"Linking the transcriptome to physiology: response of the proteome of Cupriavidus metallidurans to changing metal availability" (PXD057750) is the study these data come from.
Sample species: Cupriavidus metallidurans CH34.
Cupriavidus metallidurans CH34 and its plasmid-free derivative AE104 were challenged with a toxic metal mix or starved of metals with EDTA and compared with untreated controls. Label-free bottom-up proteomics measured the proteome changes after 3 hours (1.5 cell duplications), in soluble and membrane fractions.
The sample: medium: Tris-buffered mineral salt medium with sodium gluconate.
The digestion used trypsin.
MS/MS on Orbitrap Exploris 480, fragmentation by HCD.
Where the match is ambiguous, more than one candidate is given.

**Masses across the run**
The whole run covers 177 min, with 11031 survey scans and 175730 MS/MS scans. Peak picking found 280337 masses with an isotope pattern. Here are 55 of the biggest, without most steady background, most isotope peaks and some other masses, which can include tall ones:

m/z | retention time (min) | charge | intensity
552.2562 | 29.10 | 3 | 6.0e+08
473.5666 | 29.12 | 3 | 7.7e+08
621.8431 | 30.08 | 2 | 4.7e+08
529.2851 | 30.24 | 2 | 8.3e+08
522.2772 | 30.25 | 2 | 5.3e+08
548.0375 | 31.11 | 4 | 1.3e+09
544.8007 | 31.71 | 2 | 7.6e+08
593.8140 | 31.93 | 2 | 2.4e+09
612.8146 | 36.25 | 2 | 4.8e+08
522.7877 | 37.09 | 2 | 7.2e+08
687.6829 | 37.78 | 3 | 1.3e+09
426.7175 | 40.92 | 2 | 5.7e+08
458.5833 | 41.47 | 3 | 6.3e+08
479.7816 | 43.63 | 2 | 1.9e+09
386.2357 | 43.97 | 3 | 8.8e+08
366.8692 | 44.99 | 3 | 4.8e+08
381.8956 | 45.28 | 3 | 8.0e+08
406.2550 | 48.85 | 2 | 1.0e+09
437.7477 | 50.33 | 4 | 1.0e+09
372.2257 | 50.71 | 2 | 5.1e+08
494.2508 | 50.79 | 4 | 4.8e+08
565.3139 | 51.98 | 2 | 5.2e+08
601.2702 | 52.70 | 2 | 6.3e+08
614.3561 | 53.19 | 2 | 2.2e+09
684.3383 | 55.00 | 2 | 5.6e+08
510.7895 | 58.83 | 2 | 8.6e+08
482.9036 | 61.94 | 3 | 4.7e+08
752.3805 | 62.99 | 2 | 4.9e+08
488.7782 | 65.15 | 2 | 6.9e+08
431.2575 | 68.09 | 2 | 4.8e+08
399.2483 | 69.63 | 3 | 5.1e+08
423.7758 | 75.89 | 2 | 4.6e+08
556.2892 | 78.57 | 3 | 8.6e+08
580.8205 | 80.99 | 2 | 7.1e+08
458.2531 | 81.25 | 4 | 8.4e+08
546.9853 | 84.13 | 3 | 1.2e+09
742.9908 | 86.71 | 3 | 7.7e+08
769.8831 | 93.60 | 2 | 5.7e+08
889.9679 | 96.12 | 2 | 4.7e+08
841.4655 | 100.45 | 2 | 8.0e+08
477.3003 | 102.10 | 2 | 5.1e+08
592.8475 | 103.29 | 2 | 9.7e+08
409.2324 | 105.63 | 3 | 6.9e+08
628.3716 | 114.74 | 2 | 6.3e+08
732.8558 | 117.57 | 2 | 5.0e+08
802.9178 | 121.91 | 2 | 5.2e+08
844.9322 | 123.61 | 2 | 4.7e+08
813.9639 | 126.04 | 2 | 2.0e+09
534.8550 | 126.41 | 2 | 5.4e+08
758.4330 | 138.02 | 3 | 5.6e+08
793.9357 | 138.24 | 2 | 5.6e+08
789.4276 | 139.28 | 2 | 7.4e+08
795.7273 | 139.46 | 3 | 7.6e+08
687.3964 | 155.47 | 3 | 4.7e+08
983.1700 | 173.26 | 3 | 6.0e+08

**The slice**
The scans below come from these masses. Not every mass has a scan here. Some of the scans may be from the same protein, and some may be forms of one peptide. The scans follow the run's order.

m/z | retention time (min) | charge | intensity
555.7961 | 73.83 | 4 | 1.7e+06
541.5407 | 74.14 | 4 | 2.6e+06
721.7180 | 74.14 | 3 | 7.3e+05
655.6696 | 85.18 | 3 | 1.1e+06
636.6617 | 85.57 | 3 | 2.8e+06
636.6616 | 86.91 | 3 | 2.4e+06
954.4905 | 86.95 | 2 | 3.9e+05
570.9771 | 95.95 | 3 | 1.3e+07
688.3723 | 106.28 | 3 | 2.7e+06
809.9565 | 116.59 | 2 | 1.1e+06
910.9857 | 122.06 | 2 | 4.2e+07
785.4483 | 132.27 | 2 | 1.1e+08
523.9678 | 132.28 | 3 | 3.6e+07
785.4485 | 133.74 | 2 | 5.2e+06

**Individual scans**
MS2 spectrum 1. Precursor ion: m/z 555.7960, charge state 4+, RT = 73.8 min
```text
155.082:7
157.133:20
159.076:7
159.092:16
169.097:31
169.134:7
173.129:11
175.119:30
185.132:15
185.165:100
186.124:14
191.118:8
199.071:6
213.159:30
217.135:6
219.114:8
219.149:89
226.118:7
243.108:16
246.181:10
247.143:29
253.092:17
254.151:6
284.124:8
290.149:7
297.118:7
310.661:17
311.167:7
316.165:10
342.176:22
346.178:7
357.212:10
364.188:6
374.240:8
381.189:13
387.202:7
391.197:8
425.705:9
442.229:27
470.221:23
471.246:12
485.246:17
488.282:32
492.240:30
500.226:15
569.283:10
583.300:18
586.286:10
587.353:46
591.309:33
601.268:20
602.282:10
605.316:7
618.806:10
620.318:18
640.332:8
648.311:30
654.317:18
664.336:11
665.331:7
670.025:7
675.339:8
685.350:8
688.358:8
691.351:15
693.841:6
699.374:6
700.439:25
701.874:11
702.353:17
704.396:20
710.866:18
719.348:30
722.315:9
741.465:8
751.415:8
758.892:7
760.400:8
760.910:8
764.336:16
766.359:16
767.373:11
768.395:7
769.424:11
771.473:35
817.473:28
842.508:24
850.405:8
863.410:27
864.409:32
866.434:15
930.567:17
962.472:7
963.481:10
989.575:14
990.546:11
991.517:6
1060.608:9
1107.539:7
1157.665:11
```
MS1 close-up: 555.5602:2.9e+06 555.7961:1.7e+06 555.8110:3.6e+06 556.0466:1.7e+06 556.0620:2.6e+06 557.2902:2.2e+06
Explained peaks: 591.31: y5, 719.35: b6, 492.24: y4, 175.12: y1, 648.31: b5, 817.47: y7, 704.40: y6, 620.32: a5, 702.35: b12++, 485.25: b4, 930.57: y8, 691.35: a6, 701.87: y12++, 751.42: y13++, 391.20: y3, 290.15: y2, 758.89: b13++, 693.84: b12-NH3++
Ranked matches:
  VRDNYAVGDDK[Carbamidomethyl]LLIVTTDR | 65%
  VRDNYAVGD[Carbamidomethyl]DKLLIVTTDR | 5%
These differ only in where the modification sits.

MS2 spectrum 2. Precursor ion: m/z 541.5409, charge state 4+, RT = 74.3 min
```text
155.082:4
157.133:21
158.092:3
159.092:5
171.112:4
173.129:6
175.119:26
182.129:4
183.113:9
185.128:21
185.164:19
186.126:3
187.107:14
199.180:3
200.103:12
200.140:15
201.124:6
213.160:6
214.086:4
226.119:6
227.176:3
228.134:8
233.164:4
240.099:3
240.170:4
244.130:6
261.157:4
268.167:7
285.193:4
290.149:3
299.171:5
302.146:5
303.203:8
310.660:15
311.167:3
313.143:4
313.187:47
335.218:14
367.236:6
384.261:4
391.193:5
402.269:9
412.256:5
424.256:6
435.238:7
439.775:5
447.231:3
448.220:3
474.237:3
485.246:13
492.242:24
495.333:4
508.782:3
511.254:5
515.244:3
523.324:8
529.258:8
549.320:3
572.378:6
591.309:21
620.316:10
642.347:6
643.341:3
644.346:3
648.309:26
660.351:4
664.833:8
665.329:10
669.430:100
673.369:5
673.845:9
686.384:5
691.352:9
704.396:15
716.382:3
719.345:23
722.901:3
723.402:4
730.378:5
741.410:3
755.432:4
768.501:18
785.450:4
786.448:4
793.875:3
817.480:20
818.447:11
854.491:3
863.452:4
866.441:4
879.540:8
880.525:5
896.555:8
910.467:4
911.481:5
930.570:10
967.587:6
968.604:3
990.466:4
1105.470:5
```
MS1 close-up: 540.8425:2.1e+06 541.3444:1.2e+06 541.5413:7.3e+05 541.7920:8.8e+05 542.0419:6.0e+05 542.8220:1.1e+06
Explained peaks: 175.12: y1, 648.31: b5, 492.24: y4, 719.35: b6, 591.31: y5, 817.48: y7, 704.40: y6, 485.25: b4, 930.57: y8, 620.32: a5, 665.33: b12-NH3++, 691.35: a6, 673.85: b12++, 228.13: int. AVG, 664.83: b12-H2O++, 391.19: y3, 730.38: b13++, 686.38: y6-H2O, 673.37: y12++, 990.47: b9, 723.40: y13++ iso1, 158.09: y1-NH3, 722.90: y13++, 474.24: y4-H2O, 448.22: int. NYAV, 290.15: y2
Ranked matches:
  VRDNYAVGDDKLLIVTTDR | 99%
Likely also present: LAQVPGIVGVK (2+), giving 185.13: b2, 303.20: y3, 313.19: b3, 402.27: y4, 412.26: b4, 572.38: y6, 669.43: y7, 768.50: y8, 896.56: y9, 967.59: y10

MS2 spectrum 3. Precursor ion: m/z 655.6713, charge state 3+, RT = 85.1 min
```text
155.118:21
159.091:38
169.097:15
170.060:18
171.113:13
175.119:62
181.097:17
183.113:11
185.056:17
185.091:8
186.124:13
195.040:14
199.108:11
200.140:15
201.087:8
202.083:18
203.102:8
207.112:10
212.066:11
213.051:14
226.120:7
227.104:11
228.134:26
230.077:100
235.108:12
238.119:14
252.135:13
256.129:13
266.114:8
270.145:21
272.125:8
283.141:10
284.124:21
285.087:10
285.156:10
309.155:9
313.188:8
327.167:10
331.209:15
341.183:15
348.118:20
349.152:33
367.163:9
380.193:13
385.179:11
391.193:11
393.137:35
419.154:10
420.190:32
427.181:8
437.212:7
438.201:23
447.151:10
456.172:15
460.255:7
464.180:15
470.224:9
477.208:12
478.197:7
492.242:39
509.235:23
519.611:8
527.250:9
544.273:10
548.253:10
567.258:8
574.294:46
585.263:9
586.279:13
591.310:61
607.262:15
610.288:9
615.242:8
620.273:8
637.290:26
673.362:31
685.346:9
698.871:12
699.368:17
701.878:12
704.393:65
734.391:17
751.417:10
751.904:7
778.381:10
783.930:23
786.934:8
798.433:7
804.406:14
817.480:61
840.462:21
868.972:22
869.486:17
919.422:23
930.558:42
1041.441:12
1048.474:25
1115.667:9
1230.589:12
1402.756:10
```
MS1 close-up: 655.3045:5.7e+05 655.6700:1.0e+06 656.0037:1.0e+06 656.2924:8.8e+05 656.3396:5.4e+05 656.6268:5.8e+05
Against scan 2, the neutral mass is about 198.14 Da lighter. Shared peaks include that scan's y1, y3, y4, y5, y6, y7 and y8.
Explained peaks: 230.08: b2, 704.39: y6, 175.12: y1, 591.31: y5, 817.48: y7, 930.56: y8, 492.24: y4, 393.14: b3, 349.15: int. NYA, 673.36: y11++, 228.13: int. AVG, 202.08: a2, 464.18: b4, 213.05: b2-NH3, 701.88: y12++, 391.19: y3, 212.07: b2-H2O, 1402.76: y12, 751.42: y13++, 447.15: b4-NH3, 1115.67: y9, 786.93: y14++, 620.27: b6, 272.13: int. VGD
Ranked matches:
  DNYAVGDDK[Carbamidomethyl]LLIVTTDR | 85%

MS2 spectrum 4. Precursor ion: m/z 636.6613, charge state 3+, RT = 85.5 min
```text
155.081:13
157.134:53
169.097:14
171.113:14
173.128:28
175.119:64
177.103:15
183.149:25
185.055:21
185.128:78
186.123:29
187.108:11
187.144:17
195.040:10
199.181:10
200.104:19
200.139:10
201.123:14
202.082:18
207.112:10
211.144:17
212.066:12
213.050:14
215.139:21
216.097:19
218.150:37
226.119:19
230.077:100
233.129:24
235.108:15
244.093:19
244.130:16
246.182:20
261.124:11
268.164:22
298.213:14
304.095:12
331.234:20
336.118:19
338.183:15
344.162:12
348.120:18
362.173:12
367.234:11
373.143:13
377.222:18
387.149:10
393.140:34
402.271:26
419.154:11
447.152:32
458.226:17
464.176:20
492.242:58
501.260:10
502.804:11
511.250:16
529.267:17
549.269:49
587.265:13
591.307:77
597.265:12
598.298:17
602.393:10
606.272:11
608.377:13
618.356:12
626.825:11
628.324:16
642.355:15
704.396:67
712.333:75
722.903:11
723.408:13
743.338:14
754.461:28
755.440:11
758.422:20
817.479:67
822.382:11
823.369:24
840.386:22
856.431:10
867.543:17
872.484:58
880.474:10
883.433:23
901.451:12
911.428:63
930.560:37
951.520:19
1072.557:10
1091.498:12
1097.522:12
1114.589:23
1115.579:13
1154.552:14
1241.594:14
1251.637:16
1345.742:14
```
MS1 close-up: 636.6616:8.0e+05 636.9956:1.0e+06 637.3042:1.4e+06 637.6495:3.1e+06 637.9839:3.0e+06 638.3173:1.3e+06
Relative to scan 3, the neutral mass is about 57.03 Da lighter. The peaks in common include that scan's b3, b4, y1, y4, y5, y6, y7 and y8. Shifted by that mass, divided by the ion's charge: that scan's y12 to 1345.74, y13++ to 722.90, y14++ to 758.42.
Explained peaks: 230.08: b2, 591.31: y5, 817.48: y7, 704.40: y6, 175.12: y1, 492.24: y4, 930.56: y8, 393.14: b3, 447.15: b4-NH3, 758.42: y14++, 464.18: b4, 202.08: a2, 213.05: b2-NH3, 1345.74: y12, 723.41: y13++ iso1, 1091.50: b10, 212.07: b2-H2O, 722.90: y13++, 387.15: int. VGDD
Ranked matches:
  DNYAVGDDKLLIVTTDR | 99%

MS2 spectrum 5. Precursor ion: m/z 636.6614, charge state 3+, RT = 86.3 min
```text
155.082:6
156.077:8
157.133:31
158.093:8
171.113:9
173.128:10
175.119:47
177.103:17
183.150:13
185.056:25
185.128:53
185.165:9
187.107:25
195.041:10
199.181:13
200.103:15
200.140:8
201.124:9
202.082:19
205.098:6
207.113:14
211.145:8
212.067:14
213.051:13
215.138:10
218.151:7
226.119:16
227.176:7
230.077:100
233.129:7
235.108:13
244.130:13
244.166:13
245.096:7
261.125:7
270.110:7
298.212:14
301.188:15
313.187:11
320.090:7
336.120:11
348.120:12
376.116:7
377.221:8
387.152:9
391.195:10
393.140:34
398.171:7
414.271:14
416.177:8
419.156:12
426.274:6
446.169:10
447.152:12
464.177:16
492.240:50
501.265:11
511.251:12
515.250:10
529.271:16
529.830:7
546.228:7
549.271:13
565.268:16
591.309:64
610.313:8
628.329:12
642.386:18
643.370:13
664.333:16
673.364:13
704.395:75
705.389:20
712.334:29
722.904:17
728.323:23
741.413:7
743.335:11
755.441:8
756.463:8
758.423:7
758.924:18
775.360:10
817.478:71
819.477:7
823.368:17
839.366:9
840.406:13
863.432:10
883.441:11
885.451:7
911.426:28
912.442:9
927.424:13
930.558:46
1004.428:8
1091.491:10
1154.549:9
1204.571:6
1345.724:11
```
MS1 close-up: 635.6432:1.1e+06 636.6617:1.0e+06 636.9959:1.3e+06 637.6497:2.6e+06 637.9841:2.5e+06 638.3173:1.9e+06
Same precursor as scan 4. The peaks in common include that scan's y4, y5, y6, y7, y8, y12, y13++ and y14++.
Explained peaks: 230.08: b2, 704.40: y6, 817.48: y7, 591.31: y5, 492.24: y4, 175.12: y1, 930.56: y8, 393.14: b3, 202.08: a2, 722.90: y13++, 464.18: b4, 207.11: int. YA-CO, 212.07: b2-H2O, 213.05: b2-NH3, 235.11: int. YA, 199.18: int. LL-CO, 244.13: int. DK, 673.36: y12++, 447.15: b4-NH3, 1345.72: y12, 173.13: int. VT-CO, 446.17: b4-H2O, 1091.49: b10, 391.20: y3, 201.12: int. VT, 387.15: int. VGDD, 171.11: int. AV, 416.18: int. GDDK, 158.09: y1-NH3, 758.42: y14++, 227.18: int. LL, 376.12: b3-NH3, 529.83: y9++, 1204.57: b11
Ranked matches:
  DNYAVGDDKLLIVTTDR | 99%

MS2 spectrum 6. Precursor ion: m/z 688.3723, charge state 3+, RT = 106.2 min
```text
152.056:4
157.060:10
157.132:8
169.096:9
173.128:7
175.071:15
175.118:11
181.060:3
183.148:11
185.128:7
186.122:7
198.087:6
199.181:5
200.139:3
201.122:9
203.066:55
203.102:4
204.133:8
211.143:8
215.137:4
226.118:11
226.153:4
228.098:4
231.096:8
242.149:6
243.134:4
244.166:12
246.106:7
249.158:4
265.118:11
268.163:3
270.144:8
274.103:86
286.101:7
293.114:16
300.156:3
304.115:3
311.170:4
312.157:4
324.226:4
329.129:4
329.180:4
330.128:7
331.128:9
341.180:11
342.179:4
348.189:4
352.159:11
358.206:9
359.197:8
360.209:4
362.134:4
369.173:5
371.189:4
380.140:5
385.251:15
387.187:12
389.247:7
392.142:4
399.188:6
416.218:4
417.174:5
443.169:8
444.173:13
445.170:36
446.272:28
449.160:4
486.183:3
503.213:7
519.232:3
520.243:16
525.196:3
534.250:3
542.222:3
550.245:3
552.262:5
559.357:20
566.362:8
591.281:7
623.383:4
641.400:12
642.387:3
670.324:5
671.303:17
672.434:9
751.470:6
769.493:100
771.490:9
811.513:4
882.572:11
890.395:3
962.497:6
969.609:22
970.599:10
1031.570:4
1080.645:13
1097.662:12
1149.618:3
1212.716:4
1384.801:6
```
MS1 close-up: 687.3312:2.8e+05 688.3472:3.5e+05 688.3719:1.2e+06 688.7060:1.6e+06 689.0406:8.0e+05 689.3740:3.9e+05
Explained peaks: 769.49: y7, 274.10: b3, 203.07: b2, 446.27: y4, 969.61: y9, 559.36: y5, 293.11: int. YE, 385.25: y7++, 175.07: a2, 1080.65: y10-NH3, 1097.66: y10, 387.19: b4, 882.57: y8, 265.12: int. YE-CO, 183.15: int. LP-CO, 201.12: int. SI, 672.43: y6, 211.14: int. LP, 566.36: int. PLLGK[Carbamidomethyl], 204.13: y2, 157.13: int. AL-CO, 173.13: int. SI-CO, 389.25: y3, 186.12: y2-H2O, 246.11: a3, 286.10: int. ESS-H2O, 185.13: int. AL, 1384.80: y13, 242.15: int. IQ, 369.17: b4-H2O, 623.38: int. PLLGK[Carbamidomethyl]G, 311.17: int. SIQ-H2O, 329.18: int. SIQ, 348.19: int. ALY, 324.23: int. LPL, 300.16: int. DAL, 304.12: int. ESS, 550.25: b5
Ranked matches:
  SDALYESSIQSLPLLGK[Carbamidomethyl]GK | 70%
  SDALYESSIQSLPLLGKGK[Carbamidomethyl] | 5%
These differ only in where the modification sits.

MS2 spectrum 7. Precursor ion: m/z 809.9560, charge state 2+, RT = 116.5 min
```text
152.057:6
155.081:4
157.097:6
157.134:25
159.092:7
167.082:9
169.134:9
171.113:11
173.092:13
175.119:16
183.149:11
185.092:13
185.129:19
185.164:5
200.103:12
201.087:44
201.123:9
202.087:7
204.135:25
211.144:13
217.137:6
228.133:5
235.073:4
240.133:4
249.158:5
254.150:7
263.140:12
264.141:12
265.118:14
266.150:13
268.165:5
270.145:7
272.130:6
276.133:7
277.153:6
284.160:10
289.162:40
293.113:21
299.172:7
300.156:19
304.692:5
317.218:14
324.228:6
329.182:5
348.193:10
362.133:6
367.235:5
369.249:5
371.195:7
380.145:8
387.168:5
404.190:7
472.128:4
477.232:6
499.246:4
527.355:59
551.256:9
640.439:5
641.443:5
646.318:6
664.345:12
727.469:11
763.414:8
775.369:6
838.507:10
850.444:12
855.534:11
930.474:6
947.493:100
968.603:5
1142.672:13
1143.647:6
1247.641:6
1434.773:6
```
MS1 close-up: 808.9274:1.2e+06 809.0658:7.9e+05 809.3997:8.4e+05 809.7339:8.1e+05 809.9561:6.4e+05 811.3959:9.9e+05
Explained peaks: 527.36: y5, 204.14: y2, 157.13: a2, 185.13: b2, 317.22: y3, 1142.67: y11, 727.47: y7, 855.53: y8, 838.51: y8-NH3, 348.19: b3, 380.15: int. YES, 477.23: b4, 1434.77: y13, 324.23: int. LPL, 362.13: int. YES-H2O, 640.44: y6, 968.60: y9, 329.18: int. SIQ
Ranked matches:
  ALYESSIQSLPLLGK | 99%

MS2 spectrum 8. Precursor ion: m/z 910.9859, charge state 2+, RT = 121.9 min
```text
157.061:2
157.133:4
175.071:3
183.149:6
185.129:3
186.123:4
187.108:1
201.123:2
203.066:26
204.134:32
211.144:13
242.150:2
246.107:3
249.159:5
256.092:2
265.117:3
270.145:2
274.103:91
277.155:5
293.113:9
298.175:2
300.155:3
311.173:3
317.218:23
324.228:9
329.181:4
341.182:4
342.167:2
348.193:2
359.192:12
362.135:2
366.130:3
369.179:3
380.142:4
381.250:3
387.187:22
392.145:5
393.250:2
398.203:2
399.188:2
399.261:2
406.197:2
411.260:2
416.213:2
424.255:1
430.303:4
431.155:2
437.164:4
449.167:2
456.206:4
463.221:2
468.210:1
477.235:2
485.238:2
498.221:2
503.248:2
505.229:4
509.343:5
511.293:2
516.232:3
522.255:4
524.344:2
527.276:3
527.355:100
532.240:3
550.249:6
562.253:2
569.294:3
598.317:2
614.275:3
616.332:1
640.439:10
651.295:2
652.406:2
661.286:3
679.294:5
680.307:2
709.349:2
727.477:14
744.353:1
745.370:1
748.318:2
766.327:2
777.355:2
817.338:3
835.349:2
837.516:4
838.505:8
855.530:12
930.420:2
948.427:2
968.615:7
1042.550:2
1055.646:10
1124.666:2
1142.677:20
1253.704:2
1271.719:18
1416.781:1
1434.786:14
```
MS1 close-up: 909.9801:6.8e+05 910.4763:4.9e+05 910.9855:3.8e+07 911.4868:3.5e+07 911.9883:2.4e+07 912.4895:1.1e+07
Compared with scan 7, this peptide measures about 202.06 Da heavier. Shared peaks include that scan's y3, y5, y6, y7, y8, y9, y11 and y13. Moved by the same mass: scan 7's b2 to 387.19 (b4 here), b3 to 550.25 (b5 here), b4 to 679.29 (b6 here).
Explained peaks: 527.36: y5, 274.10: b3, 204.13: y2, 203.07: b2, 317.22: y3, 387.19: b4, 1142.68: y11, 1271.72: y12, 1434.79: y13, 727.48: y7, 211.14: int. LP, 855.53: y8, 359.19: a4, 640.44: y6, 1055.65: y10, 293.11: int. YE, 324.23: int. LPL, 838.51: y8-NH3, 968.62: y9, 183.15: int. LP-CO, 550.25: b5, 249.16: int. LY-CO, 679.29: b6, 277.16: int. LY, 157.13: int. AL-CO, 522.26: a5, 329.18: int. SIQ, 430.30: y4, 837.52: y8-H2O, 186.12: y2-H2O, 380.14: int. YES, 369.18: b4-H2O, 265.12: int. YE-CO, 300.16: int. DAL, 246.11: a3, 175.07: a2, 311.17: int. SIQ-H2O, 381.25: int. PLLG, 185.13: int. AL, 532.24: b5-H2O, 661.29: b6-H2O, 948.43: b9-H2O, 256.09: b3-H2O, 835.35: b8-H2O, 416.21: int. SSIQ, 651.30: a6, 1253.70: y12-H2O, 201.12: int. SI, 406.20: int. LYE, 766.33: b7, 477.24: int. ALYE, 1124.67: y11-H2O, 242.15: int. IQ, 348.19: int. ALY, 411.26: int. SLPL, 362.14: int. YES-H2O, 748.32: b7-H2O, 298.18: int. SLP, 463.22: int. DALY, 1416.78: y13-H2O, 187.11: y2-NH3
Ranked matches:
  SDALYESSIQSLPLLGK | 99%

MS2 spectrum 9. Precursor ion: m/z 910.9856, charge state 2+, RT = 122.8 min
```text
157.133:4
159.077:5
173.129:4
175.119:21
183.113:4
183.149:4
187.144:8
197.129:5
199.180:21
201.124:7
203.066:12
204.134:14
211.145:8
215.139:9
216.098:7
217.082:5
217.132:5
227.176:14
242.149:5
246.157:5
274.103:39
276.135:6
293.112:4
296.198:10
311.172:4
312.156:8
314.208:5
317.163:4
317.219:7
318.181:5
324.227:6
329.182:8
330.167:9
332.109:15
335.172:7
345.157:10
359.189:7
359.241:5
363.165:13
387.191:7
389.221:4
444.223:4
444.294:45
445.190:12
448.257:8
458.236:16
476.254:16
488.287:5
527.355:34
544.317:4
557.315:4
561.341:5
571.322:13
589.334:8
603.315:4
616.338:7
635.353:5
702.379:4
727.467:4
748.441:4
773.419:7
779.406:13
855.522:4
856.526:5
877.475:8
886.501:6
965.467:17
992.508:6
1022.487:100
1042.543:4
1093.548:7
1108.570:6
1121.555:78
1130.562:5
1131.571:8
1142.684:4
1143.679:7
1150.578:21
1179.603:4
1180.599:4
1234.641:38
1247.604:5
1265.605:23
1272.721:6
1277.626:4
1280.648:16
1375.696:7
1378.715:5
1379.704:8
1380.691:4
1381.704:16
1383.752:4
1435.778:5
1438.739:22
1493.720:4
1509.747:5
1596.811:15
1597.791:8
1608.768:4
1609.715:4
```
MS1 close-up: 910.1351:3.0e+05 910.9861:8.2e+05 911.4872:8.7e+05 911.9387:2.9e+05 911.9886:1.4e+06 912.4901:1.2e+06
Same precursor as scan 8. Recurring here: scan 8's b3, b4, y2, y3, y5, y7, y8 and y11.
Explained peaks: 274.10: b3, 527.36: y5, 204.13: y2, 203.07: b2, 317.22: y3, 387.19: b4, 1142.68: y11, 855.52: y8, 727.47: y7
Ranked matches:
  SDALYESSIQSLPLLGK | 90%

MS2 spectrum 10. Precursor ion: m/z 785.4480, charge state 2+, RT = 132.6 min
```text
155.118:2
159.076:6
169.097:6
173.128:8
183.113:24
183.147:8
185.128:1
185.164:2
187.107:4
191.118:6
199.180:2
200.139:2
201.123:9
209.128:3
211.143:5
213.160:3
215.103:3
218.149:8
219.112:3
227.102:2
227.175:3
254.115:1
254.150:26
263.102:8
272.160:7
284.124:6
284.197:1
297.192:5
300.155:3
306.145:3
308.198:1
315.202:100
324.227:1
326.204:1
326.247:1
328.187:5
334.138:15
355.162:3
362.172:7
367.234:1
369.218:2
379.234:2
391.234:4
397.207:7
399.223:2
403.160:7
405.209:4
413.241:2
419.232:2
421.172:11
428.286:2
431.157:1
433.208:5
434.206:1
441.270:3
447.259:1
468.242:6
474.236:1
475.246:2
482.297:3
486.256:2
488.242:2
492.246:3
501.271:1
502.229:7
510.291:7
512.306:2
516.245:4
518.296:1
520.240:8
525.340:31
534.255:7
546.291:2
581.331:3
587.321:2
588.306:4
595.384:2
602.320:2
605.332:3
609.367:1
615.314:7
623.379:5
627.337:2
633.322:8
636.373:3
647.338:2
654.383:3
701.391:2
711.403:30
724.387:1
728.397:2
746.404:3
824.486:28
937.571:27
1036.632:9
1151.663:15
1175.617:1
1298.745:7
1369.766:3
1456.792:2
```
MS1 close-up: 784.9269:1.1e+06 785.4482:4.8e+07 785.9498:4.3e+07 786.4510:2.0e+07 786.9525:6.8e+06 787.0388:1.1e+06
Explained peaks: 315.20: y3, 525.34: y5, 711.40: y7, 824.49: y8, 937.57: y9, 254.15: b3-H2O, 183.11: b2-H2O, 334.14: int. AFD, 1151.66: y11, 421.17: int. SAFD, 1036.63: y10, 201.12: b2, 263.10: int. FD, 218.15: y2, 183.15: int. PI-CO, 633.32: b6, 173.13: a2, 397.21: int. LGEP, 534.26: b5, 362.17: int. FDV, 272.16: b3, 615.31: b6-H2O, 1298.75: y12, 284.12: int. GEP, 191.12: int. AF-CO, 159.08: int. SA, 169.10: int. PA, 328.19: int. DVI, 211.14: int. PI, 297.19: y3-H2O, 433.21: int. AFDV, 516.25: b5-H2O, 391.23: a4, 187.11: int. DV-CO, 227.18: int. IL, 300.16: int. LGE, 636.37: y6-H2O, 605.33: a6, 1369.77: y13, 215.10: int. DV, 213.16: int. VI, 441.27: int. DVIL, 654.38: y6, 306.15: int. SAF, 219.11: int. AF, 746.40: b7, 413.24: int. ILGE, 379.23: int. PIPA, 227.10: int. EP, 1456.79: y14, 199.18: int. IL-CO, 428.29: y4, 728.40: b7-H2O, 419.23: b4, 200.14: y2-H2O, 185.16: int. VI-CO, 308.20: int. PIP, 284.20: int. ILG
Ranked matches:
  LSAFDVILGEPIPAK | 99%

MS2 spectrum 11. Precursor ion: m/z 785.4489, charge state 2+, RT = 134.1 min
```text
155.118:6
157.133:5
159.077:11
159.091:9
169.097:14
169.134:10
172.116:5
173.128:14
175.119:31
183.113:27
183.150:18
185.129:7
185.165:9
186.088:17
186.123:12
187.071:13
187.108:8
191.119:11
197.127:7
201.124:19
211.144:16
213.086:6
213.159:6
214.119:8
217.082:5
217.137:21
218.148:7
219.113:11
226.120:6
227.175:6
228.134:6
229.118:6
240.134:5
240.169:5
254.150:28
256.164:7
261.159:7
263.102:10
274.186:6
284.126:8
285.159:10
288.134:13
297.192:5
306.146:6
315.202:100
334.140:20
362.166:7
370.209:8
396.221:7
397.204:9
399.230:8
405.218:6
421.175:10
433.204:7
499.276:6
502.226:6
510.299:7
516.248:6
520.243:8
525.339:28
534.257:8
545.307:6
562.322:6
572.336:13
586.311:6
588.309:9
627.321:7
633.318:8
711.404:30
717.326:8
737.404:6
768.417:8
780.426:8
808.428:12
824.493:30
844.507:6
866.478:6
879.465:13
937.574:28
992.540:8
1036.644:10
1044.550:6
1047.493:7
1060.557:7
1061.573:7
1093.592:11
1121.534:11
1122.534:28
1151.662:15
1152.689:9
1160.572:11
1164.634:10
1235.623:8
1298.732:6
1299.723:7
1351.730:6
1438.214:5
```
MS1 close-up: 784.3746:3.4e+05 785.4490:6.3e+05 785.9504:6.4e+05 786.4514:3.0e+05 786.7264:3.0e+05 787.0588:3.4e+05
The same precursor as scan 10, but 2 min later. Recurring here: that scan's y3, y5, y7, y8, y9, y10, y11 and y12.
Explained peaks: 315.20: y3, 824.49: y8, 711.40: y7, 937.57: y9, 254.15: b3-H2O, 525.34: y5, 183.11: b2-H2O, 334.14: int. AFD, 201.12: b2, 1151.66: y11, 173.13: a2, 288.13: int. SAF-H2O, 1036.64: y10, 421.18: int. SAFD, 534.26: b5, 633.32: b6, 284.13: int. GEP, 218.15: y2, 1298.73: y12, 306.15: int. SAF, 516.25: b5-H2O, 297.19: y3-H2O
Ranked matches:
  LSAFDVILGEPIPAK | 99%

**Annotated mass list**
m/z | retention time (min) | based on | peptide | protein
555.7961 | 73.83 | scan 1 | VRDNYAVGDDK[Carbamidomethyl]LLIVTTDR (uncertain) | purC, if the peptide is right
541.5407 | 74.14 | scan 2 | VRDNYAVGDDKLLIVTTDR | purC
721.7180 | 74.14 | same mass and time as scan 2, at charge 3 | VRDNYAVGDDKLLIVTTDR | purC
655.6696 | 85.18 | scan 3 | DNYAVGDDK[Carbamidomethyl]LLIVTTDR | purC
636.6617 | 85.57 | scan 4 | DNYAVGDDKLLIVTTDR | purC
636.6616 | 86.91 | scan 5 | DNYAVGDDKLLIVTTDR | purC
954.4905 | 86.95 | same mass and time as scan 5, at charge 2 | DNYAVGDDKLLIVTTDR | purC
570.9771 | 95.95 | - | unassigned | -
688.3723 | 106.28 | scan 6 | SDALYESSIQSLPLLGK[Carbamidomethyl]GK (uncertain) | purC, if the peptide is right
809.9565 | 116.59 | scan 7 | ALYESSIQSLPLLGK | purC
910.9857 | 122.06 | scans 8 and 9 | SDALYESSIQSLPLLGK | purC
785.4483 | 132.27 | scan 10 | LSAFDVILGEPIPAK | purC
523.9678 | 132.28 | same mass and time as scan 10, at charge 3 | LSAFDVILGEPIPAK | purC
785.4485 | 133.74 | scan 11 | LSAFDVILGEPIPAK | purC

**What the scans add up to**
- Scans 2, 3, 4, 5, 7, 8, 9, 10 and 11: 5 peptides of Phosphoribosylaminoimidazole-succinocarboxamide synthase (purC, Q1LR36). These scans cover residues 2-18 and 21-54 of its 302 residues. Scans 1 and 6 may belong here too.